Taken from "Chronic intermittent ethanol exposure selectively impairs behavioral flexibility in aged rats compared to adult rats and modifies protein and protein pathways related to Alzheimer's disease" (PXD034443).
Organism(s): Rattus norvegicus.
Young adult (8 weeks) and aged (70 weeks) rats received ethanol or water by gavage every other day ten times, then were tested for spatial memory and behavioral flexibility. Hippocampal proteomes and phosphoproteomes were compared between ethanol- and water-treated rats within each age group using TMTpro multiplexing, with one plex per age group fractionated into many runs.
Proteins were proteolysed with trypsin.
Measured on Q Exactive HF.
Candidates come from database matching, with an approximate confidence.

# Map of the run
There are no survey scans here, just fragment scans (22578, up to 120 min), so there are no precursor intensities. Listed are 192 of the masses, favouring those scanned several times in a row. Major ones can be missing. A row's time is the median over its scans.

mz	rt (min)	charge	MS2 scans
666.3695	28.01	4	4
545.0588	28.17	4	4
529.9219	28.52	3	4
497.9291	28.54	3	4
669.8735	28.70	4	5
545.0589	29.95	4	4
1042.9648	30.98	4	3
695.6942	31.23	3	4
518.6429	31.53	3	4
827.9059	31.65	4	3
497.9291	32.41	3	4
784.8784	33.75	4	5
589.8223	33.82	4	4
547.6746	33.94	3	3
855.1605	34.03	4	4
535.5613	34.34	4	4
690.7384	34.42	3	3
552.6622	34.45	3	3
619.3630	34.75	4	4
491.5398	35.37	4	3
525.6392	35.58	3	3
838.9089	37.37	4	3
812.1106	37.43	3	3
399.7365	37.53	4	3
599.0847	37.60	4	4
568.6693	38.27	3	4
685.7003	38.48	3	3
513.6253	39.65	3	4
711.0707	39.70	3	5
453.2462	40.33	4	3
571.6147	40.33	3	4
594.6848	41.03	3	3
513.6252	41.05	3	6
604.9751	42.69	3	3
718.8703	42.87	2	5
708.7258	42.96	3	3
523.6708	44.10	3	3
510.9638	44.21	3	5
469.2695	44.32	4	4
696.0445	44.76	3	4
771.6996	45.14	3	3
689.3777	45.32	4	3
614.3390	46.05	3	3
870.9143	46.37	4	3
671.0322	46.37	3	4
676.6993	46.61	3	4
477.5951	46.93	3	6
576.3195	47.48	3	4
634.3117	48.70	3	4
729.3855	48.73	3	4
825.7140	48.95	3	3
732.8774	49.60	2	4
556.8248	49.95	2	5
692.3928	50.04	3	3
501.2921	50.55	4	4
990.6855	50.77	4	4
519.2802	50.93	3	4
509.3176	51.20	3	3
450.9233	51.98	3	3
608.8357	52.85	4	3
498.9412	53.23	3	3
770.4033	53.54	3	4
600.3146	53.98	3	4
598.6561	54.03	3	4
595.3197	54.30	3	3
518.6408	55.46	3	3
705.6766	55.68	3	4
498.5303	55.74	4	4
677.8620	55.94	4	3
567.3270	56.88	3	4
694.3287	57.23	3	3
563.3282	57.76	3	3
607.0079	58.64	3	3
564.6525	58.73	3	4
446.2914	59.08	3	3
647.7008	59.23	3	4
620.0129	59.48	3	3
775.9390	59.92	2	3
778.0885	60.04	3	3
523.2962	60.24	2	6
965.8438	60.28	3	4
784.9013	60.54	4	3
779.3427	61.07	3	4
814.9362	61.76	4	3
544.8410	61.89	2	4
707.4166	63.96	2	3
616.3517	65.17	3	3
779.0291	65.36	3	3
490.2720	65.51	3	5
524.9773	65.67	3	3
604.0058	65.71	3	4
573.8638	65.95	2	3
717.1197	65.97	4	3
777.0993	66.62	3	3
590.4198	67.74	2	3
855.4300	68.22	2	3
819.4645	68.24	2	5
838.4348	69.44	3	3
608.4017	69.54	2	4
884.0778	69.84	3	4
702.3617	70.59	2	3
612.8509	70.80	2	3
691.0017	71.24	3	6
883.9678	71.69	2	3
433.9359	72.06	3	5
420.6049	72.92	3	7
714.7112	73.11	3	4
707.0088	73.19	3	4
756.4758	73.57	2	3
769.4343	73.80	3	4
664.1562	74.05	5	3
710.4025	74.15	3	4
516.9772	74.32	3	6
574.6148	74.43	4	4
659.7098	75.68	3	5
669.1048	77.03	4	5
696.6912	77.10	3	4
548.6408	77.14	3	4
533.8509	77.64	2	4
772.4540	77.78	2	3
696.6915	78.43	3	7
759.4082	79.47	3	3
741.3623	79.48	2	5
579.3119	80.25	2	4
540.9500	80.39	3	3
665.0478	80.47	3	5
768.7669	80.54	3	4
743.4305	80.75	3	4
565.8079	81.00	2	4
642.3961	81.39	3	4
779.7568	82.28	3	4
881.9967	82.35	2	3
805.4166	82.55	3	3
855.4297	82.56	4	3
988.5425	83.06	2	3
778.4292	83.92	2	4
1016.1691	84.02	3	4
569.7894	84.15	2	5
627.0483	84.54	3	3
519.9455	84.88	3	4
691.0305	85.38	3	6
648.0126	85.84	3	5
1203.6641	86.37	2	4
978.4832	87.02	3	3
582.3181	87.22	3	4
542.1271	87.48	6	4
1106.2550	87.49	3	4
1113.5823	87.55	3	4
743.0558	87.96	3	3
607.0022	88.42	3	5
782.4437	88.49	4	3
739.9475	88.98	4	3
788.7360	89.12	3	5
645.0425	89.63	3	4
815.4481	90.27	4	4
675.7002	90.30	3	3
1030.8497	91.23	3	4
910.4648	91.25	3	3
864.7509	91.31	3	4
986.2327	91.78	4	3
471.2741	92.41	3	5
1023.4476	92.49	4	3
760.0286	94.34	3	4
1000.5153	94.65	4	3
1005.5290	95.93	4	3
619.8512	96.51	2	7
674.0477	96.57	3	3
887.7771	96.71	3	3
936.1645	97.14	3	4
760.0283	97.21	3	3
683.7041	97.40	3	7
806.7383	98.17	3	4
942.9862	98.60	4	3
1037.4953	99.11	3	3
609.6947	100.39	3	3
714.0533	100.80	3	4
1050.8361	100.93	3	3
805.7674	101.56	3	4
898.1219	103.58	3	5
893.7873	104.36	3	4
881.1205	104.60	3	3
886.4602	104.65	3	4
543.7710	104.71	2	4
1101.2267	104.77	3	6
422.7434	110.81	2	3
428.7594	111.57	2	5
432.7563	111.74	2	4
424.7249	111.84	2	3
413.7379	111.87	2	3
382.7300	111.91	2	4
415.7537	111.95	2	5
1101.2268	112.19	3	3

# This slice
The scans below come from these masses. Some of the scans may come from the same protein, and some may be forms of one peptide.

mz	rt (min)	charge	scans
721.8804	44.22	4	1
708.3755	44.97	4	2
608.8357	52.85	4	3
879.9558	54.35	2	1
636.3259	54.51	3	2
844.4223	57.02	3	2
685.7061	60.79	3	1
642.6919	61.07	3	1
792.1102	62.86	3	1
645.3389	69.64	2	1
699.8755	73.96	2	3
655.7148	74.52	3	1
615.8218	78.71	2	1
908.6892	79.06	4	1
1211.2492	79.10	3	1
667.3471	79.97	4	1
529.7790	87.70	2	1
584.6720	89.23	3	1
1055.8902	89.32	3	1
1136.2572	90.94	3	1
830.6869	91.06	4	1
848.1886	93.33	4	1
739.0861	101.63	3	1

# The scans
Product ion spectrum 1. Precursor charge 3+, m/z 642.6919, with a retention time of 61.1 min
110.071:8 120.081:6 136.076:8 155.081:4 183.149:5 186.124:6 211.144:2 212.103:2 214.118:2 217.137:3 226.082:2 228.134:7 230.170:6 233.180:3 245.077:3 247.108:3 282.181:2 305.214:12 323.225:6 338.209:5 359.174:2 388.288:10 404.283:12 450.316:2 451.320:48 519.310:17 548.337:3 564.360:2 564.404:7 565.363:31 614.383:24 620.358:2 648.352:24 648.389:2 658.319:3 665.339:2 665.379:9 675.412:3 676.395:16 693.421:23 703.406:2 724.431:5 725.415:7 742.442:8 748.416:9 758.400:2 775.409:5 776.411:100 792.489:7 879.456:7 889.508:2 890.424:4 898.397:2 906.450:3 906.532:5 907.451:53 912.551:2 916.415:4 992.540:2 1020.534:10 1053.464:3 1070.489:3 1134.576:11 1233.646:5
Ions assigned: [(451.320, "y1 +K(tmtpro)"), (565.363, "y2 +N"), (693.421, "y3 +Q"), (792.489, "y4 +V"), (906.532, "y5 +N"), (404.283, "b1 +(tmtpro)-V"), (519.310, "b2 +D"), (648.352, "b3 +E"), (776.411, "b4 +Q"), (907.451, "b5 +M"), (1020.534, "b6 +L"), (1134.576, "b7 +N"), (1233.646, "b8 +V"), (548.337, "y2-NH3"), (675.412, "y3-H2O"), (676.395, "y3-NH3"), (889.508, "y5-NH3"), (758.400, "b4-H2O"), (890.424, "b5-NH3"), (620.358, "a3"), (748.416, "a4"), (879.456, "a5"), (992.540, "a6"), (186.124, "int. NV-CO"), (214.118, "int. NV"), (228.134, "int. LN"), (245.077, "int. DE"), (359.174, "int. MLN"), (305.214, "cleaved tag")]
First choice: (tmtpro)-VDEQMLNVQNK(tmtpro) (prob. 0.99)

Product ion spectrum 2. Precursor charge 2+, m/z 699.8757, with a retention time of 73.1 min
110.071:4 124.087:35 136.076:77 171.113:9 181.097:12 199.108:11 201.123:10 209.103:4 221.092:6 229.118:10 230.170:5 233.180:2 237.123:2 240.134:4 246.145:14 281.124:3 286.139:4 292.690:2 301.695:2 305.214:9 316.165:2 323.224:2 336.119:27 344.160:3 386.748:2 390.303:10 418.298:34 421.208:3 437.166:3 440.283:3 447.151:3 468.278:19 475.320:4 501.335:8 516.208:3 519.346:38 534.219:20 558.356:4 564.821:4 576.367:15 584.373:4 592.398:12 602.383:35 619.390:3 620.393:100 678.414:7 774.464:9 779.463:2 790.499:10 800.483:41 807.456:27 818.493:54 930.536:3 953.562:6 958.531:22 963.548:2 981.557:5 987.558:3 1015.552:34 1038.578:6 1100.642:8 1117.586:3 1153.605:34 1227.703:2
Ions assigned: [(246.145, "y2 +LN"), (418.298, "b1 +(tmtpro)-L"), (519.346, "b2 +T"), (620.393, "b3 +T"), (818.493, "b5 +PT"), (981.557, "b6 +Y"), (1038.578, "b7 +G"), (1153.605, "b8 +D"), (229.118, "y2-NH3"), (501.335, "b2-H2O"), (602.383, "b3-H2O"), (800.483, "b5-H2O"), (963.548, "b6-H2O"), (390.303, "a1"), (592.398, "a3"), (790.499, "a5"), (953.562, "a6"), (171.113, "int. TP-CO"), (181.097, "int. TP-H2O"), (199.108, "int. TP"), (221.092, "int. YG"), (286.139, "int. GDL"), (336.119, "int. YGD"), (437.166, "int. TYGD"), (534.219, "int. PTYGD"), (136.076, "imm. Y"), (305.214, "cleaved tag")]
First choice: (tmtpro)-LTTPTYGDLN (prob. 0.99)

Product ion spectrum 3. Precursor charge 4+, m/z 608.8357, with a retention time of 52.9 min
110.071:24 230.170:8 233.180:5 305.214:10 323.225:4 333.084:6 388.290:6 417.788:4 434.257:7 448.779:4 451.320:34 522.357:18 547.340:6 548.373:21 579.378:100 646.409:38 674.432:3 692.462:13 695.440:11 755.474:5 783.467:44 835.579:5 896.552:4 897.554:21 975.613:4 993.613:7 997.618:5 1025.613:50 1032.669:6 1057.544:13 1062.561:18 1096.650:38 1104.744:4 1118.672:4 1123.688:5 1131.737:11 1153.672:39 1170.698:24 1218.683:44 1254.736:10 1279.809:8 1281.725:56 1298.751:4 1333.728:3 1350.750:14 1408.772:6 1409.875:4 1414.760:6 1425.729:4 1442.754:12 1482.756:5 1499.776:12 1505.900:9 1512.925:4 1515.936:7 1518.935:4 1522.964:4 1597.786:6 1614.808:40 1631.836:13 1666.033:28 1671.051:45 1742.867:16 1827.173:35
Ions assigned: [(451.320, "y1 +K(tmtpro)"), (522.357, "y2 +A"), (579.378, "y3 +G"), (692.462, "y4 +I"), (434.257, "b1 +(tmtpro)-E"), (547.340, "b2 +I"), (646.409, "b3 +V"), (783.467, "b4 +H"), (896.552, "b5 +I"), (448.779, "b5(2+)"), (755.474, "a4"), (333.084, "int. C(cam)GN(deam)"), (110.071, "imm. H"), (305.214, "cleaved tag")]
First choice: (tmtpro)-EIVHIQAGQC(cam)GN(deam)QIGAK(tmtpro) (prob. 0.50); (tmtpro)-EIVHIQ(deam)AGQC(cam)GNQIGAK(tmtpro) (prob. 0.15); (tmtpro)-EIVHLQ(deam)AGQC(cam)GNQIGAK(tmtpro) (prob. 0.15); (tmtpro)-EIVHIQAGQ(deam)C(cam)GNQIGAK(tmtpro) (prob. 0.10)

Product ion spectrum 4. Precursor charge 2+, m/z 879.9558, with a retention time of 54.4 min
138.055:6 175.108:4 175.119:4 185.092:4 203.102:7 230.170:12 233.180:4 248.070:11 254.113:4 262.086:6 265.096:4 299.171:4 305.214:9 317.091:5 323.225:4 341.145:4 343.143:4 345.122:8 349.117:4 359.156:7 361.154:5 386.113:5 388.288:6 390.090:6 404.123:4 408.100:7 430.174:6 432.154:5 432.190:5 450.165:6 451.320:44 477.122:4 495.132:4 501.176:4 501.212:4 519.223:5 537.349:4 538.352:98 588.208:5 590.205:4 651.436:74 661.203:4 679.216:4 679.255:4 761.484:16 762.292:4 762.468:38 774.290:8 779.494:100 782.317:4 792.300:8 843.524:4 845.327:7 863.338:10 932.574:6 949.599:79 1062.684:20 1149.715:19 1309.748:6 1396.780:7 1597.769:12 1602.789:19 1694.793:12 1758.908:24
Ions assigned: [(451.320, "y1 +K(tmtpro)"), (538.352, "y2 +S"), (651.436, "y3 +L"), (779.494, "y4 +Q"), (949.599, "y6 +AV"), (1062.684, "y7 +L"), (1149.715, "y8 +S"), (1309.748, "y9 +C(cam)"), (1396.780, "y10 +S"), (203.102, "b2 +TT"), (450.165, "b4 +C(cam)S"), (761.484, "y4-H2O"), (762.468, "y4-NH3"), (932.574, "y6-NH3"), (185.092, "b2-H2O"), (345.122, "b3-H2O"), (432.154, "b4-H2O"), (679.216, "b6-H2O"), (792.300, "b7-H2O"), (863.338, "b8-H2O"), (175.108, "a2"), (1758.908, "precursor"), (248.070, "int. C(cam)S"), (262.086, "int. TC(cam)"), (299.171, "int. AVQ"), (343.143, "int. C(cam)SL-H2O"), (349.117, "int. TC(cam)S"), (361.154, "int. C(cam)SL"), (390.090, "int. C(cam)SC(cam)-H2O"), (408.100, "int. C(cam)SC(cam)"), (432.190, "int. C(cam)SLA"), (495.132, "int. C(cam)SC(cam)S"), (305.214, "cleaved tag")]
First choice: TTC(cam)SC(cam)SLAVQLSK(tmtpro) (prob. 0.99)

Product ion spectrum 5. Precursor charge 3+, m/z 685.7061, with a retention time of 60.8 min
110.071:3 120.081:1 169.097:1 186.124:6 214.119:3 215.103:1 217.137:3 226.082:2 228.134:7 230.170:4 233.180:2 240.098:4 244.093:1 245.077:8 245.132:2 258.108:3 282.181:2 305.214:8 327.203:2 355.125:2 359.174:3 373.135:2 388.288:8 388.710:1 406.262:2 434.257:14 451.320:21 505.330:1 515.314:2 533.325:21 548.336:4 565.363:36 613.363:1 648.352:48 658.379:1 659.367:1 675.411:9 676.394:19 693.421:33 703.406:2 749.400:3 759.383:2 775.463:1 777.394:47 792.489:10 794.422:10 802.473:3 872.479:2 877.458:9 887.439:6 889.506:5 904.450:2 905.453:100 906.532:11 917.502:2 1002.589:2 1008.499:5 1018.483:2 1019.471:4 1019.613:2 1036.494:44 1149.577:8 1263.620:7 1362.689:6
Against scan 1, the neutral mass is about 129.04 Da heavier. Shared peaks include that scan's y1, y2, y3, y4 and y5. Shifted by that mass: scan 1's b1 to 533.325 (b2 here), b2 to 648.352 (b3 here), b3 to 777.394 (b4 here), b4 to 905.453 (b5 here), b5 to 1036.494 (b6 here).
Ions assigned: [(451.320, "y1 +K(tmtpro)"), (565.363, "y2 +N"), (693.421, "y3 +Q"), (792.489, "y4 +V"), (906.532, "y5 +N"), (1019.613, "y6 +L"), (434.257, "b1 +(tmtpro)-E"), (533.325, "b2 +V"), (648.352, "b3 +D"), (777.394, "b4 +E"), (905.453, "b5 +Q"), (1036.494, "b6 +M"), (1149.577, "b7 +L"), (1263.620, "b8 +N"), (1362.689, "b9 +V"), (548.336, "y2-NH3"), (675.411, "y3-H2O"), (676.394, "y3-NH3"), (775.463, "y4-NH3"), (889.506, "y5-NH3"), (1002.589, "y6-NH3"), (515.314, "b2-H2O"), (759.383, "b4-H2O"), (887.439, "b5-H2O"), (1018.483, "b6-H2O"), (1019.471, "b6-NH3"), (406.262, "a1"), (505.330, "a2"), (749.400, "a4"), (877.458, "a5"), (1008.499, "a6"), (186.124, "int. NV-CO"), (214.119, "int. NV"), (215.103, "int. VD"), (217.137, "int. ML-CO"), (228.134, "int. LN"), (240.098, "int. EQ-H2O"), (245.077, "int. DE"), (245.132, "int. ML"), (258.108, "int. EQ"), (327.203, "int. LNV"), (355.125, "int. DEQ-H2O"), (359.174, "int. MLN"), (373.135, "int. DEQ"), (305.214, "cleaved tag")]
First choice: (tmtpro)-EVDEQMLNVQNK(tmtpro) (prob. 0.99)

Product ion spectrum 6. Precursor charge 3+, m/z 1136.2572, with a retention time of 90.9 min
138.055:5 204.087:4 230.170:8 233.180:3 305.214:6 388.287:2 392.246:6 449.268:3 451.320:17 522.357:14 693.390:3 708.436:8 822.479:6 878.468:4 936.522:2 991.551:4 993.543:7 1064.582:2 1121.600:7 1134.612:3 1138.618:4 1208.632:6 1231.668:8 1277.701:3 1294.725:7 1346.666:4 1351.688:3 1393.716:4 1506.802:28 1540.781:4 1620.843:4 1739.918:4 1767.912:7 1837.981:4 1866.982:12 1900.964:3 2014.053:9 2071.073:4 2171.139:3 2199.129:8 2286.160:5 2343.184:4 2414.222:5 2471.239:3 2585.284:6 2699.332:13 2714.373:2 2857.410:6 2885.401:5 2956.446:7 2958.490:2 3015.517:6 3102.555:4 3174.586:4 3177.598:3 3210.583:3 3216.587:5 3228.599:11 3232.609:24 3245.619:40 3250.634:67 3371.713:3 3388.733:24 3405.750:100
Ions assigned: [(451.320, "y1 +K(tmtpro)"), (522.357, "y2 +A"), (708.436, "y3 +W"), (822.479, "y4 +N"), (936.522, "y5 +N"), (993.543, "y6 +G"), (1064.582, "y7 +A"), (1121.600, "y8 +G"), (1208.632, "y9 +S"), (1393.716, "y11 +GQ"), (1540.781, "y12 +F"), (1900.964, "y15 +NFV"), (2714.373, "y22"), (2958.490, "y24 +PF"), (3015.517, "y25 +G"), (392.246, "b1 +(tmtpro)-S"), (449.268, "b2 +G"), (693.390, "b4 +PF"), (878.468, "b6 +GQ"), (991.551, "b7 +I"), (1138.618, "b8 +F"), (1294.725, "b9 +R"), (1506.802, "b11 +PD"), (1620.843, "b12 +N"), (1767.912, "b13 +F"), (1866.982, "b14 +V"), (2014.053, "b15 +F"), (2071.073, "b16 +G"), (2199.129, "b17 +Q"), (2286.160, "b18 +S"), (2343.184, "b19 +G"), (2414.222, "b20 +A"), (2471.239, "b21 +G"), (2585.284, "b22 +N"), (2699.332, "b23 +N"), (2885.401, "b24 +W"), (2956.446, "b25 +A"), (1277.701, "b9-NH3"), (1739.918, "a13"), (2171.139, "a17"), (2857.410, "a24"), (305.214, "cleaved tag")]
First choice: (tmtpro)-SGPFGQIFRPDNFVFGQSGAGNNWAK(tmtpro) (prob. 0.99)

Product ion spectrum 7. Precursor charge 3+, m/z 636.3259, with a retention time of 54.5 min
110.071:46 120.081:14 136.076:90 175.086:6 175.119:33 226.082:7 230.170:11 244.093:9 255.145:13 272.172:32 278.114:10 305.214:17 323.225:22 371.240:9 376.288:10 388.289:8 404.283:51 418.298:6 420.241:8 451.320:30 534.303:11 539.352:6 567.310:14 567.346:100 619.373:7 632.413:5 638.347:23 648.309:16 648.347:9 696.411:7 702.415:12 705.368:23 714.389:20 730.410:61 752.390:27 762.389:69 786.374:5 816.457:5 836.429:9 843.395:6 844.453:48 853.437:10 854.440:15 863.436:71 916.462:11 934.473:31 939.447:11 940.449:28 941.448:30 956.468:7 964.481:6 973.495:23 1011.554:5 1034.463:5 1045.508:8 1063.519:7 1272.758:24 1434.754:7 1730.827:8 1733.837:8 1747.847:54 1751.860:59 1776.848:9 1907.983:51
Ions assigned: [(175.119, "y1 +R"), (272.172, "y2 +P"), (371.240, "y3 +V"), (534.303, "y4 +Y"), (648.347, "y5 +N"), (705.368, "y6 +G"), (762.389, "y7 +G"), (863.436, "y8 +T"), (934.473, "y9 +A"), (1063.519, "y10 +E"), (404.283, "b1 +(tmtpro)-V"), (567.346, "b2 +Y"), (730.410, "b3 +Y"), (844.453, "b4 +N"), (973.495, "b5 +E"), (255.145, "y2-NH3"), (916.462, "y9-H2O"), (1045.508, "y10-H2O"), (956.468, "b5-NH3"), (376.288, "a1"), (539.352, "a2"), (702.415, "a3"), (816.457, "a4"), (226.082, "int. NE-H2O"), (244.093, "int. NE"), (278.114, "int. YN"), (136.076, "imm. Y"), (305.214, "cleaved tag")]
First choice: (tmtpro)-VYYNEATGGNYVPR (prob. 0.99)

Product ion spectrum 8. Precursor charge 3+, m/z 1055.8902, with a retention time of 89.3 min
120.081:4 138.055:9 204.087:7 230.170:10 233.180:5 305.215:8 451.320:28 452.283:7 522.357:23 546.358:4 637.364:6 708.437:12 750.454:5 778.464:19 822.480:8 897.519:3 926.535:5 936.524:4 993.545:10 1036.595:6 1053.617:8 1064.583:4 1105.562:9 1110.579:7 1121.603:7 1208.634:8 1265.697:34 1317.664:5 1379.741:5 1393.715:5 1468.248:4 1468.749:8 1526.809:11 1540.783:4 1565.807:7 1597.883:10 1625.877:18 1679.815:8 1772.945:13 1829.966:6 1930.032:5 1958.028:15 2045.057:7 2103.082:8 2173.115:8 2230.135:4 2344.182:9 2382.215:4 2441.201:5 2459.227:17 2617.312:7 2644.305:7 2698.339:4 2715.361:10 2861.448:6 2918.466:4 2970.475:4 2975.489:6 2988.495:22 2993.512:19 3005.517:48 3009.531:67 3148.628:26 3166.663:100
Relative to scan 6, this peptide measures about 241.10 Da lighter. Shared peaks include that scan's y4, y5, y6, y7, y8, y9, y11 and y12. Moved by the same mass: that scan's b4 to 452.283 (b1 here), b6 to 637.364 (b3 here), b7 to 750.454 (b4 here), b8 to 897.519 (b5 here), b9 to 1053.617 (b6 here).
Ions assigned: [(451.320, "y1 +K(tmtpro)"), (522.357, "y2 +A"), (708.437, "y3 +W"), (822.480, "y4 +N"), (936.524, "y5 +N"), (993.545, "y6 +G"), (1064.583, "y7 +A"), (1121.603, "y8 +G"), (1208.634, "y9 +S"), (1393.715, "y11 +GQ"), (1540.783, "y12 +F"), (452.283, "b1 +(tmtpro)-F"), (637.364, "b3 +GQ"), (750.454, "b4 +I"), (897.519, "b5 +F"), (1053.617, "b6 +R"), (1265.697, "b8 +PD"), (1379.741, "b9 +N"), (1526.809, "b10 +F"), (1625.877, "b11 +V"), (1772.945, "b12 +F"), (1829.966, "b13 +G"), (1958.028, "b14 +Q"), (2045.057, "b15 +S"), (2173.115, "b17 +GA"), (2230.135, "b18 +G"), (2344.182, "b19 +N"), (2644.305, "b21 +NW"), (2715.361, "b22 +A"), (1036.595, "b6-NH3"), (2441.201, "b20-NH3"), (1597.883, "a11"), (1930.032, "a14"), (120.081, "imm. F"), (305.215, "cleaved tag")]
First choice: (tmtpro)-FGQIFRPDNFVFGQSGAGNNWAK(tmtpro) (prob. 0.99)

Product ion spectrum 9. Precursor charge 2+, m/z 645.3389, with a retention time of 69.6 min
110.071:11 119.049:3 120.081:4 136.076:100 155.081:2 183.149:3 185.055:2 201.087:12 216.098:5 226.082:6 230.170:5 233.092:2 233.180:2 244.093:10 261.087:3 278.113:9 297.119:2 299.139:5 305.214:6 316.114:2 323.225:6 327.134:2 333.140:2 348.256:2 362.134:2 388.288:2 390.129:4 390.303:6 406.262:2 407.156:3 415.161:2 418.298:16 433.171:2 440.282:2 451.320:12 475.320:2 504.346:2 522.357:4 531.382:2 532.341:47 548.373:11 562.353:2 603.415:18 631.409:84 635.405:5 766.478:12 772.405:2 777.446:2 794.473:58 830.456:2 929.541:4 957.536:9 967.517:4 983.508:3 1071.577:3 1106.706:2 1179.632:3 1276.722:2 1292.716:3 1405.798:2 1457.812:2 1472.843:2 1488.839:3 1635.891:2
Ions assigned: [(333.140, "y3 +NEA"), (418.298, "b1 +(tmtpro)-I"), (532.341, "b2 +N"), (631.409, "b3 +V"), (794.473, "b4 +Y"), (957.536, "b5 +Y"), (1071.577, "b6 +N"), (201.087, "y2-H2O"), (316.114, "y3-NH3"), (777.446, "b4-NH3"), (390.303, "a1"), (504.346, "a2"), (603.415, "a3"), (766.478, "a4"), (929.541, "a5"), (216.098, "int. NE-CO"), (226.082, "int. NE-H2O"), (244.093, "int. NE"), (278.113, "int. YN"), (299.139, "int. YY-CO"), (327.134, "int. YY"), (407.156, "int. YNE"), (136.076, "imm. Y"), (305.214, "cleaved tag")]
First choice: (tmtpro)-INVYYNEA (prob. 0.98)

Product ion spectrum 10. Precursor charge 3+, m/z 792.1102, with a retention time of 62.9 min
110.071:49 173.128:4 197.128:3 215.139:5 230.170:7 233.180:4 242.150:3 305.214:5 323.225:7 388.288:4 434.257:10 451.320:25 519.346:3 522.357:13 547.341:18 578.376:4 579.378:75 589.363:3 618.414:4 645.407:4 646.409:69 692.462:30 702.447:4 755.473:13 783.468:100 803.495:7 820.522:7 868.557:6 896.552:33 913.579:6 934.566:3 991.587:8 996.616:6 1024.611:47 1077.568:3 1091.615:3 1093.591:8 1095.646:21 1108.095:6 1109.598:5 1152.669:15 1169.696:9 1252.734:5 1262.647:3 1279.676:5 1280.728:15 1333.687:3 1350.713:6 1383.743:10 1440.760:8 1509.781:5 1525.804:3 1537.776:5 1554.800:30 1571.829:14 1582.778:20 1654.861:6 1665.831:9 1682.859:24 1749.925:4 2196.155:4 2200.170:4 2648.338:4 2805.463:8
Ions assigned: [(451.320, "y1 +K(tmtpro)"), (522.357, "y2 +A"), (579.378, "y3 +G"), (692.462, "y4 +I"), (820.522, "y5 +Q"), (934.566, "y6 +N"), (991.587, "y7 +G"), (1279.676, "y10 +GQC"), (1350.713, "y11 +A"), (434.257, "b1 +(tmtpro)-E"), (547.341, "b2 +I"), (646.409, "b3 +V"), (783.468, "b4 +H"), (896.552, "b5 +I"), (1024.611, "b6 +Q"), (1095.646, "b7 +A"), (1152.669, "b8 +G"), (1280.728, "b9 +Q"), (1383.743, "b10 +C"), (1440.760, "b11 +G"), (1554.800, "b12 +N"), (1682.859, "b13 +Q"), (803.495, "y5-NH3"), (1077.568, "y8-NH3"), (1262.647, "y10-NH3"), (1333.687, "y11-NH3"), (1537.776, "b12-NH3"), (1665.831, "b13-NH3"), (519.346, "a2"), (618.414, "a3"), (755.473, "a4"), (868.557, "a5"), (996.616, "a6"), (1252.734, "a9"), (1654.861, "a13"), (242.150, "int. IQ"), (110.071, "imm. H"), (305.214, "cleaved tag")]
First choice: (tmtpro)-EIVHIQAGQCGNQIGAK(tmtpro) (prob. 0.50); (tmtpro)-EIVHLQAGQCGNQIGAK(tmtpro) (prob. 0.50)
The I/L forms fit the peaks equally well.

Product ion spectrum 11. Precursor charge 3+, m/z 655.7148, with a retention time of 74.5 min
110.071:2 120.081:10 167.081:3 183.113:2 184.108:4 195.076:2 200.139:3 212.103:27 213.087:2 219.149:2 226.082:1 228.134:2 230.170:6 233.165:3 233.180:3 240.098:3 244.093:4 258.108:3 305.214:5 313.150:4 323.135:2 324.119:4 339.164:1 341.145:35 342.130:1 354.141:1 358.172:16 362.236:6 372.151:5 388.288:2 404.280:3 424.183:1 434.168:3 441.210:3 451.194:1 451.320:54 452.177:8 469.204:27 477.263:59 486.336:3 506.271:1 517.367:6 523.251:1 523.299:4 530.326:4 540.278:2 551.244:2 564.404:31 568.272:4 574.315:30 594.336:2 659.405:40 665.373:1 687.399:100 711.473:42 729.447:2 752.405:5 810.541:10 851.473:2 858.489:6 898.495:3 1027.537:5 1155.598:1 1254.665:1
Ions assigned: [(451.320, "y1 +K(tmtpro)"), (564.404, "y2 +I"), (711.473, "y3 +F"), (810.541, "y4 +V"), (362.236, "b1 +(tmtpro)-G"), (477.263, "b2 +D"), (574.315, "b3 +P"), (687.399, "b4 +I"), (898.495, "b6 +PN"), (1027.537, "b7 +E"), (1155.598, "b8 +Q"), (1254.665, "b9 +V"), (659.405, "a4"), (184.108, "int. PN-CO"), (200.139, "int. QV-CO"), (212.103, "int. PN"), (213.087, "int. DP"), (226.082, "int. NE-H2O"), (228.134, "int. QV"), (240.098, "int. EQ-H2O"), (244.093, "int. NE"), (258.108, "int. EQ"), (323.135, "int. PNE-H2O"), (341.145, "int. PNE"), (354.141, "int. NEQ-H2O"), (372.151, "int. NEQ"), (469.204, "int. PNEQ"), (568.272, "int. PNEQV"), (120.081, "imm. F"), (305.214, "cleaved tag")]
First choice: (tmtpro)-GDPIPNEQVFIK(tmtpro) (prob. 0.99)

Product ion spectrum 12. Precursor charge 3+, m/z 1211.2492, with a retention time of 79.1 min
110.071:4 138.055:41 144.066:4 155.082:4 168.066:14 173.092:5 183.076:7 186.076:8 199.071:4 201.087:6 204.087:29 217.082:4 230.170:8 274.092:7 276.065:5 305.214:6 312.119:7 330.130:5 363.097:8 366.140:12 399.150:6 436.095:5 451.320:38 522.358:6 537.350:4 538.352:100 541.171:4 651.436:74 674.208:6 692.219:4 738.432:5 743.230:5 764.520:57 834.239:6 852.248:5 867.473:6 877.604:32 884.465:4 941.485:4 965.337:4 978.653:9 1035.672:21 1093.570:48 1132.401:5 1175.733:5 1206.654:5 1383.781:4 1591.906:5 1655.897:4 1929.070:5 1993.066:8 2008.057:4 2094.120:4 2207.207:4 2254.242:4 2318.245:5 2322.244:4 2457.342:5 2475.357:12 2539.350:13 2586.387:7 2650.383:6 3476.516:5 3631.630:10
Ions assigned: [(451.320, "y1 +K(tmtpro)"), (538.352, "y2 +S"), (651.436, "y3 +I"), (764.520, "y4 +L"), (877.604, "y5 +L"), (978.653, "y6 +T"), (1035.672, "y7 +G"), (1383.781, "y11"), (1655.897, "y15"), (1993.066, "y18 +HSL"), (2094.120, "y19 +T"), (2207.207, "y20 +L"), (2539.350, "y23 +GFQ"), (201.087, "b2 +EA"), (330.130, "b3 +E"), (692.219, "b6 +SC(cam)D"), (852.248, "b7 +C(cam)"), (965.337, "b8 +L"), (1175.733, "y9-CH4SO"), (1591.906, "y15-CH4SO"), (1929.070, "y18-CH4SO"), (2318.245, "y21-NH3"), (2475.357, "y23-CH4SO"), (2650.383, "y24-NH3"), (183.076, "b2-H2O"), (312.119, "b3-H2O"), (399.150, "b4-H2O"), (674.208, "b6-H2O"), (834.239, "b7-H2O"), (1132.401, "b10-H2O"), (173.092, "a2"), (199.071, "int. ES-H2O"), (217.082, "int. ES"), (276.065, "int. C(cam)D"), (363.097, "int. SC(cam)D"), (436.095, "int. C(cam)DC(cam)"), (110.071, "imm. H"), (305.214, "cleaved tag")]
First choice: EAESC(cam)DC(cam)LQGFQLTHSLGGGTGSGM(ox)GTLLISK(tmtpro) (prob. 0.99)

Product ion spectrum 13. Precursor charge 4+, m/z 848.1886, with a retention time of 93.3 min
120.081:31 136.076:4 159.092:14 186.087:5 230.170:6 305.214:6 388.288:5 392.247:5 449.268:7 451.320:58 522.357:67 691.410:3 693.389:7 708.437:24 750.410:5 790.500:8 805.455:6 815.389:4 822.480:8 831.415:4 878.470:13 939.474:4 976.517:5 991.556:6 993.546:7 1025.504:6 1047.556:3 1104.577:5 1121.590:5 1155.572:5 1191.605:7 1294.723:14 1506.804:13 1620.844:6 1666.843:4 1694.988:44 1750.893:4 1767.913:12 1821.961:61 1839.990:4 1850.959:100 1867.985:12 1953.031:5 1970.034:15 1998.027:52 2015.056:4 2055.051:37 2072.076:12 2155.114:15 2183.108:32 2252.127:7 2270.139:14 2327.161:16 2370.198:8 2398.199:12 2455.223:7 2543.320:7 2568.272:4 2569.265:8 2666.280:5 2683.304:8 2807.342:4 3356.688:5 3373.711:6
Relative to scan 6, the neutral mass is about 17.02 Da lighter. Shared peaks include scan 6's b9, b11, b12, b13, y1, y2, y3 and y4. Shifted by that mass: that scan's b22 to 2568.272, y6 to 976.517, y7 to 1047.556, y8 to 1104.577, y9 to 1191.605.
Ions assigned: [(451.320, "y1 +K(tmtpro)"), (522.357, "y2 +A"), (708.437, "y3 +W"), (822.480, "y4 +N"), (976.517, "y6 +GN(-nh3)"), (1047.556, "y7 +A"), (1104.577, "y8 +G"), (1191.605, "y9 +S"), (2252.127, "y18"), (392.247, "b1 +(tmtpro)-S"), (449.268, "b2 +G"), (693.389, "b4 +PF"), (750.410, "b5 +G"), (878.470, "b6 +Q"), (991.556, "b7 +I"), (1294.723, "b9 +FR"), (1506.804, "b11 +PD"), (1620.844, "b12 +N"), (1767.913, "b13 +F"), (2568.272, "b22"), (691.410, "y3-NH3"), (805.455, "y4-NH3"), (1121.590, "b8-NH3"), (1750.893, "b13-NH3"), (186.087, "int. GAG"), (120.081, "imm. F"), (159.092, "imm. W"), (305.214, "cleaved tag"), (2569.265, "b22 13C")]
First choice: (tmtpro)-SGPFGQIFRPDNFVFGQSGAGN(-nh3)NWAK(tmtpro) (prob. 0.55)

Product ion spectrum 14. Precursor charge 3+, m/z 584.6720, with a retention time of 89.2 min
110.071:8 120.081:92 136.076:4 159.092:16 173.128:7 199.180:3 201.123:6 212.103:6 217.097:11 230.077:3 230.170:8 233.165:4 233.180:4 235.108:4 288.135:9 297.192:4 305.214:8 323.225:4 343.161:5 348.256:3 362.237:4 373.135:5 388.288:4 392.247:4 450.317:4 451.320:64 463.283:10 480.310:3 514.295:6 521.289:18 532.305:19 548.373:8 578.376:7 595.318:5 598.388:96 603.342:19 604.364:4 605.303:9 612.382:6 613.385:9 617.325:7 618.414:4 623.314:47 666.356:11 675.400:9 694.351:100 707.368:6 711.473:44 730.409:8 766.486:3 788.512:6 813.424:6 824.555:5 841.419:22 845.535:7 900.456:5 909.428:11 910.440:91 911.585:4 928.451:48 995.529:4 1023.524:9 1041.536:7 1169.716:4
Ions assigned: [(451.320, "y1 +K(tmtpro)"), (598.388, "y2 +F"), (711.473, "y3 +L"), (824.555, "y4 +I"), (911.585, "y5 +S"), (362.237, "b1 +(tmtpro)-G"), (463.283, "b2 +T"), (623.314, "b3 +C(cam)"), (694.351, "b4 +A"), (841.419, "b5 +F"), (928.451, "b6 +S"), (1041.536, "b7 +I"), (605.303, "b3-H2O"), (910.440, "b6-H2O"), (1023.524, "b7-H2O"), (595.318, "a3"), (666.356, "a4"), (813.424, "a5"), (900.456, "a6"), (173.128, "int. SI-CO"), (201.123, "int. SI"), (217.097, "int. FS-H2O"), (235.108, "int. FS"), (120.081, "imm. F"), (305.214, "cleaved tag")]
First choice: (tmtpro)-GTC(cam)AFSILFK(tmtpro) (prob. 0.99)

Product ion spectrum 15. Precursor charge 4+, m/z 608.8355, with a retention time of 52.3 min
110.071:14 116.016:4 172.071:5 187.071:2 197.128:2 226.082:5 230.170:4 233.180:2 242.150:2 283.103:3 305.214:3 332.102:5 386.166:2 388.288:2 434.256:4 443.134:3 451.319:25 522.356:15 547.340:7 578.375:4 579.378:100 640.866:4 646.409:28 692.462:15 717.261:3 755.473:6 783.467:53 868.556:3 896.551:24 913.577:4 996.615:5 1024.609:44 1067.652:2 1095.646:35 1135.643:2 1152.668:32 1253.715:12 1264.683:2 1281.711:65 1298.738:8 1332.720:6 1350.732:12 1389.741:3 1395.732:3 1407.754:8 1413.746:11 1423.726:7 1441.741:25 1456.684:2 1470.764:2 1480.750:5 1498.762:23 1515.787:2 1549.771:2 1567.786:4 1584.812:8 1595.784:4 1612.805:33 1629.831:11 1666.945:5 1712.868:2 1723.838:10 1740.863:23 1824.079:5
Ions assigned: [(451.319, "y1 +K(tmtpro)"), (522.356, "y2 +A"), (579.378, "y3 +G"), (692.462, "y4 +I"), (434.256, "b1 +(tmtpro)-E"), (547.340, "b2 +I"), (646.409, "b3 +V"), (783.467, "b4 +H"), (896.551, "b5 +I"), (1024.609, "b6 +Q"), (1095.646, "b7 +A"), (1152.668, "b8 +G"), (1281.711, "b9 +Q(deam)"), (1441.741, "b10 +C(cam)"), (1498.762, "b11 +G"), (1612.805, "b12 +N"), (1740.863, "b13 +Q"), (1135.643, "b8-NH3"), (1264.683, "b9-NH3"), (1423.726, "b10-H2O"), (1480.750, "b11-H2O"), (1595.784, "b12-NH3"), (1723.838, "b13-NH3"), (755.473, "a4"), (868.556, "a5"), (996.615, "a6"), (1067.652, "a7"), (1253.715, "a9"), (1413.746, "a10"), (1470.764, "a11"), (1584.812, "a12"), (1712.868, "a13"), (172.071, "int. GN"), (187.071, "int. GQ(deam)"), (242.150, "int. IQ"), (332.102, "int. C(cam)GN"), (386.166, "int. QAGQ(deam)"), (110.071, "imm. H"), (305.214, "cleaved tag")]
First choice: (tmtpro)-EIVHIQAGQ(deam)C(cam)GNQIGAK(tmtpro) (prob. 0.35); (tmtpro)-EIVHLQAGQ(deam)C(cam)GNQIGAK(tmtpro) (prob. 0.35); (tmtpro)-EIVHIQAGQC(cam)GN(deam)QIGAK(tmtpro) (prob. 0.25)

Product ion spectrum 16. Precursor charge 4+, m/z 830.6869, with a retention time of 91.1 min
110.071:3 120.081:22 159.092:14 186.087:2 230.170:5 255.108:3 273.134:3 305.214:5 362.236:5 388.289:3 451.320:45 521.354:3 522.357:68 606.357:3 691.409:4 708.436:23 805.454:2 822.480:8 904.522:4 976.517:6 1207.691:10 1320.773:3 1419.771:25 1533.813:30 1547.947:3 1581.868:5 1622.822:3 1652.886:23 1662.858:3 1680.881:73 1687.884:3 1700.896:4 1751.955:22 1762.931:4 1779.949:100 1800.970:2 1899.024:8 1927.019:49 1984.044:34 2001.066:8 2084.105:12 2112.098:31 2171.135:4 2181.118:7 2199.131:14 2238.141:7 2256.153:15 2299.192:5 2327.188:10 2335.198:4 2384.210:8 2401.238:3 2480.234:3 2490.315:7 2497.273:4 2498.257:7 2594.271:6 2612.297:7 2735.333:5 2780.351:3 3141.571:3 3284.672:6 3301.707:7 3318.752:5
Compared with scan 6, the neutral mass is about 87.03 Da lighter. The peaks in common include scan 6's y1, y2, y3 and y4. Shifted by that mass: scan 6's b2 to 362.236 (b1 here), b4 to 606.357 (b3 here), b7 to 904.522 (b6 here), b9 to 1207.691 (b8 here), b11 to 1419.771 (b10 here).
Ions assigned: [(451.320, "y1 +K(tmtpro)"), (522.357, "y2 +A"), (708.436, "y3 +W"), (822.480, "y4 +N"), (362.236, "b1 +(tmtpro)-G"), (606.357, "b3 +PF"), (904.522, "b6 +GQI"), (1207.691, "b8 +FR"), (1419.771, "b10 +PD"), (1533.813, "b11 +N"), (1680.881, "b12 +F"), (1779.949, "b13 +V"), (1927.019, "b14 +F"), (1984.044, "b15 +G"), (2112.098, "b16 +Q"), (2199.131, "b17 +S"), (2256.153, "b18 +G"), (2327.188, "b19 +A"), (2384.210, "b20 +G"), (2498.257, "b21 +N"), (2612.297, "b22 +N"), (691.409, "y3-NH3"), (805.454, "y4-NH3"), (976.517, "y6-NH3"), (1622.822, "y13-NH3"), (1662.858, "b12-H2O"), (1762.931, "b13-NH3"), (2181.118, "b17-H2O"), (2238.141, "b18-H2O"), (2480.234, "b21-H2O"), (2594.271, "b22-H2O"), (2780.351, "b23-H2O"), (1652.886, "a12"), (1751.955, "a13"), (1899.024, "a14"), (2084.105, "a16"), (2171.135, "a17"), (2299.192, "a19"), (186.087, "int. GQ"), (120.081, "imm. F"), (159.092, "imm. W"), (305.214, "cleaved tag")]
First choice: (tmtpro)-GPFGQIFRPDNFVFGQSGAGNNWAK(tmtpro) (prob. 0.99)

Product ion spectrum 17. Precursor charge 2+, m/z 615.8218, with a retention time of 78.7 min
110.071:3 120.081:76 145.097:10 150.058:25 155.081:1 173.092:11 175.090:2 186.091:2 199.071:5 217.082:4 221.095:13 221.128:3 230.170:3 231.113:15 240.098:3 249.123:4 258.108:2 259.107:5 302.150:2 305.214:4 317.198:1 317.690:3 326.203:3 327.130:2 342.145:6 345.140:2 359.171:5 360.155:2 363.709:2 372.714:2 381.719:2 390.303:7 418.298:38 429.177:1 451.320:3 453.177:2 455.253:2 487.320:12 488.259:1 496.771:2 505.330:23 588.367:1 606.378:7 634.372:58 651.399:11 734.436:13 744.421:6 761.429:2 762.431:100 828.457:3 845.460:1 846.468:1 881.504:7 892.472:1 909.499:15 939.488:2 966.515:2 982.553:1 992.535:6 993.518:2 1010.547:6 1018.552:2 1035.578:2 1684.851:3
Ions assigned: [(150.058, "y1 +M"), (221.095, "y2 +A"), (418.298, "b1 +(tmtpro)-I"), (505.330, "b2 +S"), (634.372, "b3 +E"), (762.431, "b4 +Q"), (909.499, "b5 +F"), (1010.547, "b6 +T"), (487.320, "b2-H2O"), (744.421, "b4-H2O"), (892.472, "b5-NH3"), (992.535, "b6-H2O"), (993.518, "b6-NH3"), (390.303, "a1"), (606.378, "a3"), (734.436, "a4"), (881.504, "a5"), (982.553, "a6"), (145.097, "int. TA-CO"), (155.081, "int. TA-H2O"), (173.092, "int. TA"), (199.071, "int. SE-H2O"), (217.082, "int. SE"), (221.128, "int. FT-CO"), (231.113, "int. FT-H2O"), (240.098, "int. EQ-H2O"), (249.123, "int. FT"), (258.108, "int. EQ"), (327.130, "int. SEQ-H2O"), (345.140, "int. SEQ"), (120.081, "imm. F"), (305.214, "cleaved tag")]
First choice: (tmtpro)-ISEQFTAM (prob. 0.99)

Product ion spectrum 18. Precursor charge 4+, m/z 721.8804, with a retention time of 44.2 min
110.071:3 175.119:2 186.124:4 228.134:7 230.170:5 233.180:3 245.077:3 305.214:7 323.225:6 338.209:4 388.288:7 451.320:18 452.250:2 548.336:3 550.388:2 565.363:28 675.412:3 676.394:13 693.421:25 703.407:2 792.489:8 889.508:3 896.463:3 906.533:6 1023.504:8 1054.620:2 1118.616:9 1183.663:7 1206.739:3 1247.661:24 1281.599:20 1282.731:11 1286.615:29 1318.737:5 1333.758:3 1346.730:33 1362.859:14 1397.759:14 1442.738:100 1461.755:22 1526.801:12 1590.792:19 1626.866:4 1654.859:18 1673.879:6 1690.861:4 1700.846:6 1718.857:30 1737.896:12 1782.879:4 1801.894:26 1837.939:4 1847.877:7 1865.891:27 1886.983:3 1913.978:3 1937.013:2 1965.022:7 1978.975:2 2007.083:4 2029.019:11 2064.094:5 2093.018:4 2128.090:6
Against scan 5, the neutral mass is about 829.40 Da heavier. The peaks in common include that scan's y1, y2, y3, y4 and y5. Shifted by that mass: that scan's b6 to 1865.891 (b10 here), b7 to 1978.975 (b11 here), b8 to 2093.018 (b12 here).
Ions assigned: [(451.320, "y1 +K(tmtpro)"), (565.363, "y2 +N"), (693.421, "y3 +Q"), (792.489, "y4 +V"), (906.533, "y5 +N"), (1118.616, "b4"), (1247.661, "b5 +E"), (1346.730, "b6 +V"), (1461.755, "b7 +D"), (1590.792, "b8 +E"), (1718.857, "b9 +Q"), (1865.891, "b10 +M(ox)"), (1978.975, "b11 +L"), (2093.018, "b12 +N"), (548.336, "y2-NH3"), (675.412, "y3-H2O"), (676.394, "y3-NH3"), (889.508, "y5-NH3"), (1700.846, "b9-H2O"), (1801.894, "b10-CH4SO"), (1847.877, "b10-H2O"), (2029.019, "b12-CH4SO"), (2128.090, "b13-CH4SO"), (1318.737, "a6"), (1690.861, "a9"), (228.134, "int. LN"), (245.077, "int. DE"), (305.214, "cleaved tag")]
First choice: (tmtpro)-MSM(diox)K(tmtpro)EVDEQM(ox)LNVQNK(tmtpro) (prob. 0.75); (tmtpro)-M(diox)SMK(tmtpro)EVDEQM(ox)LNVQNK(tmtpro) (prob. 0.10)
The site of the modification is ambiguous.

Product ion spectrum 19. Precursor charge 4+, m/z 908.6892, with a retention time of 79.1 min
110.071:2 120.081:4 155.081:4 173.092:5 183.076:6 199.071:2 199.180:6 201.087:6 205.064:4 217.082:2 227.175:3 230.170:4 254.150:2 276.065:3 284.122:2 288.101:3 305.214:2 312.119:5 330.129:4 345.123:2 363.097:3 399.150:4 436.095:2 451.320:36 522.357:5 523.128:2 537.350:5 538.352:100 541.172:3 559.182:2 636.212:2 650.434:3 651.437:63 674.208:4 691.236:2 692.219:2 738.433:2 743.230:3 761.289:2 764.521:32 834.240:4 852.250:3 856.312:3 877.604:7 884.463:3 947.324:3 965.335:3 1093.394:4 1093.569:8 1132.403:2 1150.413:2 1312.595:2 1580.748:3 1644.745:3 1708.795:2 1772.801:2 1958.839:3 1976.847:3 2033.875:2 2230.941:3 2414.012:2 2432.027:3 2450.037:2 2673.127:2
The same neutral mass as scan 12, at another charge and at about the same time. The peaks in common include that scan's b6, b7, b8, y1, y2, y3, y4 and y5.
Ions assigned: [(451.320, "y1 +K(tmtpro)"), (538.352, "y2 +S"), (651.437, "y3 +I"), (764.521, "y4 +L"), (877.604, "y5 +L"), (201.087, "b2 +EA"), (330.129, "b3 +E"), (692.219, "b6 +SC(cam)D"), (852.250, "b7 +C(cam)"), (965.335, "b8 +L"), (1093.394, "b9 +Q"), (1150.413, "b10 +G"), (1976.847, "b17"), (2033.875, "b18 +G"), (2450.037, "b24"), (183.076, "b2-H2O"), (312.119, "b3-H2O"), (399.150, "b4-H2O"), (559.182, "b5-H2O"), (674.208, "b6-H2O"), (834.240, "b7-H2O"), (947.324, "b8-H2O"), (1132.403, "b10-H2O"), (1958.839, "b17-H2O"), (2230.941, "b21-H2O"), (2432.027, "b24-H2O"), (173.092, "a2"), (199.071, "int. ES-H2O"), (199.180, "int. LL-CO"), (205.064, "int. GM(ox)"), (217.082, "int. ES"), (227.175, "int. LL"), (276.065, "int. C(cam)D"), (363.097, "int. SC(cam)D"), (436.095, "int. C(cam)DC(cam)"), (523.128, "int. SC(cam)DC(cam)"), (110.071, "imm. H"), (120.081, "imm. F"), (305.214, "cleaved tag")]
First choice: EAESC(cam)DC(cam)LQGFQLTHSLGGGTGSGM(ox)GTLLISK(tmtpro) (prob. 0.90)

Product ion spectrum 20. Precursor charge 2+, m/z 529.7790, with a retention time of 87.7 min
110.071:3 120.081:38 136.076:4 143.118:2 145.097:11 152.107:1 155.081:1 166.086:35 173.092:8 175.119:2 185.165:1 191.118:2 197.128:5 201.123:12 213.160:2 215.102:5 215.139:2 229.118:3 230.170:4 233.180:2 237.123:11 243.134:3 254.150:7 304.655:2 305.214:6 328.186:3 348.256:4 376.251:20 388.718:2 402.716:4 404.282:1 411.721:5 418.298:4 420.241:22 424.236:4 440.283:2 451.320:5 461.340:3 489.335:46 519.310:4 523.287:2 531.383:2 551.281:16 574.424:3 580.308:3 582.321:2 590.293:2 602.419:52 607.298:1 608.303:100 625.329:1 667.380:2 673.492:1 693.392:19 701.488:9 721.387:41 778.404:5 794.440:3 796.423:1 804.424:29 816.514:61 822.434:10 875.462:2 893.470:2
Ions assigned: [(166.086, "y1 +F"), (237.123, "y2 +A"), (420.241, "b1 +(tmtpro)-D"), (551.281, "b2 +M"), (608.303, "b3 +G"), (721.387, "b4 +L"), (822.434, "b5 +T"), (893.470, "b6 +A"), (590.293, "b3-H2O"), (804.424, "b5-H2O"), (875.462, "b6-H2O"), (523.287, "a2"), (580.308, "a3"), (693.392, "a4"), (794.440, "a5"), (145.097, "int. TA-CO"), (155.081, "int. TA-H2O"), (173.092, "int. TA"), (197.128, "int. LT-H2O"), (215.139, "int. LT"), (120.081, "imm. F"), (305.214, "cleaved tag")]
First choice: (tmtpro)-DMGLTAF (prob. 0.99)

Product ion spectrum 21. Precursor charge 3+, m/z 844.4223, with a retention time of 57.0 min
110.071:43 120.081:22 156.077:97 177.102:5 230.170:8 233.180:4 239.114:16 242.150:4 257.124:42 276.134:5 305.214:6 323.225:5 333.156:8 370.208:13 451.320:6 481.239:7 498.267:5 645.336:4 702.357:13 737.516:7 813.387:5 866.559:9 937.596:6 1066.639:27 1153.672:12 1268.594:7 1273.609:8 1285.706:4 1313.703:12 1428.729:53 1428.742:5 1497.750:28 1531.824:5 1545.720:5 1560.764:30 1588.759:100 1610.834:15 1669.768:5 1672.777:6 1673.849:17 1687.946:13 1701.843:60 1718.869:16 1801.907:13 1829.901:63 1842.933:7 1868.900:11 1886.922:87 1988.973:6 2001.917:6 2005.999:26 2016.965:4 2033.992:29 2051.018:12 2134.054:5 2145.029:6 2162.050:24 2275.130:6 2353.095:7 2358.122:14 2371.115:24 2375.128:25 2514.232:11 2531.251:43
Ions assigned: [(156.077, "y1 +H"), (257.124, "y2 +T"), (370.208, "y3 +L"), (498.267, "y4 +Q"), (645.336, "y5 +F"), (702.357, "y6 +G"), (737.516, "b1 +(tmtpro)-K(tmtpro)"), (866.559, "b2 +E"), (937.596, "b3 +A"), (1066.639, "b4 +E"), (1153.672, "b5 +S"), (1313.703, "b6 +C(cam)"), (1428.729, "b7 +D"), (1588.759, "b8 +C(cam)"), (1701.843, "b9 +L"), (1829.901, "b10 +Q"), (1886.922, "b11 +G"), (2033.992, "b12 +F"), (2162.050, "b13 +Q"), (2275.130, "b14 +L"), (239.114, "y2-H2O"), (481.239, "y4-NH3"), (813.387, "y7-NH3"), (1868.900, "b11-H2O"), (2016.965, "b12-NH3"), (2145.029, "b13-NH3"), (1285.706, "a6"), (1560.764, "a8"), (1673.849, "a9"), (1801.907, "a10"), (2005.999, "a12"), (2134.054, "a13"), (2531.251, "precursor"), (242.150, "int. LQ"), (276.134, "int. FQ"), (333.156, "int. QGF"), (110.071, "imm. H"), (120.081, "imm. F"), (305.214, "cleaved tag")]
First choice: (tmtpro)-K(tmtpro)EAESC(cam)DC(cam)LQGFQLTH (prob. 0.99)

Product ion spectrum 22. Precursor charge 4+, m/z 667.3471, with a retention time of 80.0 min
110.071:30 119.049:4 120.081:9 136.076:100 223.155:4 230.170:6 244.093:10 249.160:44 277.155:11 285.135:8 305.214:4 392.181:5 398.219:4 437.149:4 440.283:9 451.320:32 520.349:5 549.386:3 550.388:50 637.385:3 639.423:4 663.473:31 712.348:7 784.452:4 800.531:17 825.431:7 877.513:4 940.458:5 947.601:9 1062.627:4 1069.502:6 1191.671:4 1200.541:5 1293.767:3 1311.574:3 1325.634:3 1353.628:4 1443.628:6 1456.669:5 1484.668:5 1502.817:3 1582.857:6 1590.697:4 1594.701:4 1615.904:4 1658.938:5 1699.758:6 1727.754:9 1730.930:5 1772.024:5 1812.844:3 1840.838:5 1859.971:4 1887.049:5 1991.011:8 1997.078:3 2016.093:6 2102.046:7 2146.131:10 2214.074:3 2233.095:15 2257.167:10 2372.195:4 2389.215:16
Ions assigned: [(451.320, "y1 +K(tmtpro)"), (550.388, "y2 +V"), (663.473, "y3 +I"), (800.531, "y4 +H"), (947.601, "y5 +F"), (1062.627, "y6 +D"), (1191.671, "y7 +E"), (1582.857, "y10 +DLY"), (440.283, "a1"), (244.093, "int. DQ"), (249.160, "int. LY-CO"), (277.155, "int. LY"), (285.135, "int. FH"), (392.181, "int. DLY"), (398.219, "int. FHI"), (110.071, "imm. H"), (120.081, "imm. F"), (136.076, "imm. Y"), (305.214, "cleaved tag")]
First choice: (tmtpro)-YLDQMEDLYEDFHIVK(tmtpro) (prob. 0.99)

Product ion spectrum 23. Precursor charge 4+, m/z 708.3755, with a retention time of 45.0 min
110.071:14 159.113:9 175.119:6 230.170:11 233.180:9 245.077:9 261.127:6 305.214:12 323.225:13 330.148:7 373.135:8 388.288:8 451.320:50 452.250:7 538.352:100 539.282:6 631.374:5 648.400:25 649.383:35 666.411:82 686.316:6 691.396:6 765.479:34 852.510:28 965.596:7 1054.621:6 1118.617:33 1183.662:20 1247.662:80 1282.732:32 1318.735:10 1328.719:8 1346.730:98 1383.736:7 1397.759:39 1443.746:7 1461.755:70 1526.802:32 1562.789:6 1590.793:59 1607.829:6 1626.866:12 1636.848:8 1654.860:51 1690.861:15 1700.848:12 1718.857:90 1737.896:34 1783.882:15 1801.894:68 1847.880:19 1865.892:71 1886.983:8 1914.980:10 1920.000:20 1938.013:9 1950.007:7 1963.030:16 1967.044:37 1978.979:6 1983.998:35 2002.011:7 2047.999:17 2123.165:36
Ions assigned: [(451.320, "y1 +K(tmtpro)"), (538.352, "y2 +S"), (666.411, "y3 +Q"), (765.479, "y4 +V"), (852.510, "y5 +S"), (965.596, "y6 +L"), (686.316, "b3 +(tmtpro)-MSM(diox)"), (1118.617, "b4 +K(tmtpro)"), (1247.662, "b5 +E"), (1346.730, "b6 +V"), (1461.755, "b7 +D"), (1590.793, "b8 +E"), (1718.857, "b9 +Q"), (1865.892, "b10 +M(ox)"), (1978.979, "b11 +L"), (648.400, "y3-H2O"), (649.383, "y3-NH3"), (1328.719, "b6-H2O"), (1443.746, "b7-H2O"), (1700.848, "b9-H2O"), (1801.894, "b10-CH4SO"), (1847.880, "b10-H2O"), (1914.980, "b11-CH4SO"), (2002.011, "b12-CH4SO"), (2047.999, "b12-H2O"), (1318.735, "a6"), (1690.861, "a9"), (245.077, "int. DE"), (261.127, "int. M(ox)L"), (373.135, "int. DEQ"), (305.214, "cleaved tag")]
First choice: (tmtpro)-MSM(diox)K(tmtpro)EVDEQM(ox)LSVQSK(tmtpro) (prob. 0.75); (tmtpro)-M(diox)SMK(tmtpro)EVDEQM(ox)LSVQSK(tmtpro) (prob. 0.10)
The site of the modification is ambiguous.

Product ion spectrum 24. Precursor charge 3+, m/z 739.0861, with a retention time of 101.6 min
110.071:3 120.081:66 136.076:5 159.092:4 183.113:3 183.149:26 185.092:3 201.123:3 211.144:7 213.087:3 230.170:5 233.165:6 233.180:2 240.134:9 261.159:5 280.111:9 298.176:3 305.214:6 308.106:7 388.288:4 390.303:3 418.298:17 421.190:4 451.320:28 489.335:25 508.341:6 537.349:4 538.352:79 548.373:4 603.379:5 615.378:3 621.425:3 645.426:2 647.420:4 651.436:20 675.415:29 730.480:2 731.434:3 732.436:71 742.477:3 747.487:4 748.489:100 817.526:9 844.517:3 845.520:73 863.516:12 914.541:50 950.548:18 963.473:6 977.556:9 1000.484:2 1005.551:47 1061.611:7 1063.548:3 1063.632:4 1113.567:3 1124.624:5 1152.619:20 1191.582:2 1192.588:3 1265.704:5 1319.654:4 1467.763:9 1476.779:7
Ions assigned: [(451.320, "y1 +K(tmtpro)"), (538.352, "y2 +S"), (651.436, "y3 +I"), (748.489, "y4 +P"), (863.516, "y5 +D"), (950.548, "y6 +S"), (1063.632, "y7 +L"), (418.298, "b1 +(tmtpro)-L"), (489.335, "b2 +A"), (675.415, "b3 +W"), (732.436, "b4 +G"), (845.520, "b5 +L"), (1005.551, "b6 +C(cam)"), (1152.619, "b7 +F"), (1265.704, "b8 +L"), (1467.763, "b10 +SD"), (730.480, "y4-H2O"), (390.303, "a1"), (647.420, "a3"), (817.526, "a5"), (977.556, "a6"), (1124.624, "a7"), (183.113, "int. LS-H2O"), (183.149, "int. PI-CO"), (185.092, "int. DP-CO"), (201.123, "int. LS"), (211.144, "int. PI"), (213.087, "int. DP"), (233.165, "int. FL-CO"), (261.159, "int. FL"), (280.111, "int. C(cam)F-CO"), (298.176, "int. PIS"), (308.106, "int. C(cam)F"), (421.190, "int. LC(cam)F"), (120.081, "imm. F"), (159.092, "imm. W"), (305.214, "cleaved tag")]
First choice: (tmtpro)-LAWGLC(cam)FLSDPISK(tmtpro) (prob. 0.99)

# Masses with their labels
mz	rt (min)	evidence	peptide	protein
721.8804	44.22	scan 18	(tmtpro)-MSM(diox)K(tmtpro)EVDEQM(ox)LNVQNK(tmtpro) (site uncertain)	Tubb4b (or a close relative)
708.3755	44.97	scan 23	(tmtpro)-MSM(diox)K(tmtpro)EVDEQM(ox)LSVQSK(tmtpro) (site uncertain)	a variant or close relative of Tubb4b
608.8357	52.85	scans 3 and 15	(tmtpro)-EIVHIQAGQC(cam)GN(deam)QIGAK(tmtpro) (site uncertain)	Tubb4b (or a close relative)
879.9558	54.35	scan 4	TTC(cam)SC(cam)SLAVQLSK(tmtpro)	Get3
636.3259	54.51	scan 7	(tmtpro)-VYYNEATGGNYVPR	a variant or close relative of Tubb4b
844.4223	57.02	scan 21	(tmtpro)-K(tmtpro)EAESC(cam)DC(cam)LQGFQLTH	Tubb4b (or a close relative)
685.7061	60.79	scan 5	(tmtpro)-EVDEQMLNVQNK(tmtpro)	Tubb4b (or a close relative)
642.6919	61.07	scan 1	(tmtpro)-VDEQMLNVQNK(tmtpro)	Tubb4b (or a close relative)
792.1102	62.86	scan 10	(tmtpro)-EIVHIQAGQCGNQIGAK(tmtpro) (I or L uncertain)	Tubb4b (or a close relative)
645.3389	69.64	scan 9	(tmtpro)-INVYYNEA	Tubb4b (or a close relative)
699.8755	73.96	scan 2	(tmtpro)-LTTPTYGDLN	Tubb4b (or a close relative)
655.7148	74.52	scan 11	(tmtpro)-GDPIPNEQVFIK(tmtpro)	Mug1 (or a close relative)
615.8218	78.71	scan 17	(tmtpro)-ISEQFTAM	Tubb4b (or a close relative)
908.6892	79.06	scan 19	EAESC(cam)DC(cam)LQGFQLTHSLGGGTGSGM(ox)GTLLISK(tmtpro)	Tubb4b (or a close relative)
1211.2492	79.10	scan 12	EAESC(cam)DC(cam)LQGFQLTHSLGGGTGSGM(ox)GTLLISK(tmtpro)	Tubb4b (or a close relative)
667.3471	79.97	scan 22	(tmtpro)-YLDQMEDLYEDFHIVK(tmtpro)	Get3
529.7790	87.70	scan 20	(tmtpro)-DMGLTAF	Mug1 (or a close relative)
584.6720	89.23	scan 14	(tmtpro)-GTC(cam)AFSILFK(tmtpro)	Gapvd1
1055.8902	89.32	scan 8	(tmtpro)-FGQIFRPDNFVFGQSGAGNNWAK(tmtpro)	Tubb4b (or a close relative)
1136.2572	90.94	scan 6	(tmtpro)-SGPFGQIFRPDNFVFGQSGAGNNWAK(tmtpro)	Tubb4b (or a close relative)
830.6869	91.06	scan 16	(tmtpro)-GPFGQIFRPDNFVFGQSGAGNNWAK(tmtpro)	Tubb4b (or a close relative)
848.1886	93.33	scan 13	(tmtpro)-SGPFGQIFRPDNFVFGQSGAGN(-nh3)NWAK(tmtpro) (uncertain)	Tubb4b (or a close relative), if the peptide is right
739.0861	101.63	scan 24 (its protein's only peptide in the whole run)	(tmtpro)-LAWGLC(cam)FLSDPISK(tmtpro)	Trabd (rests on one peptide)

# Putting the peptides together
- Scans 1, 2, 3, 5, 6, 7, 8, 9, 10, 12, 15, 16, 17, 18, 19, 21 and 23: 14 peptides of Tubulin beta-4B chain (Tubb4b, Q6P9T8) or of its close relatives. Scan 13 may belong here too.
- Scans 4 and 22: 2 peptides of ATPase Get3 (Get3, G3V9T7). These scans cover residues 51-63 and 302-317 of its 348 residues.
- Scans 11 and 20: 2 peptides of Murinoglobulin-1 (Mug1, Q03626). These scans cover residues 374-385 and 672-678 of its 1487 residues. Each could also come from a close relative.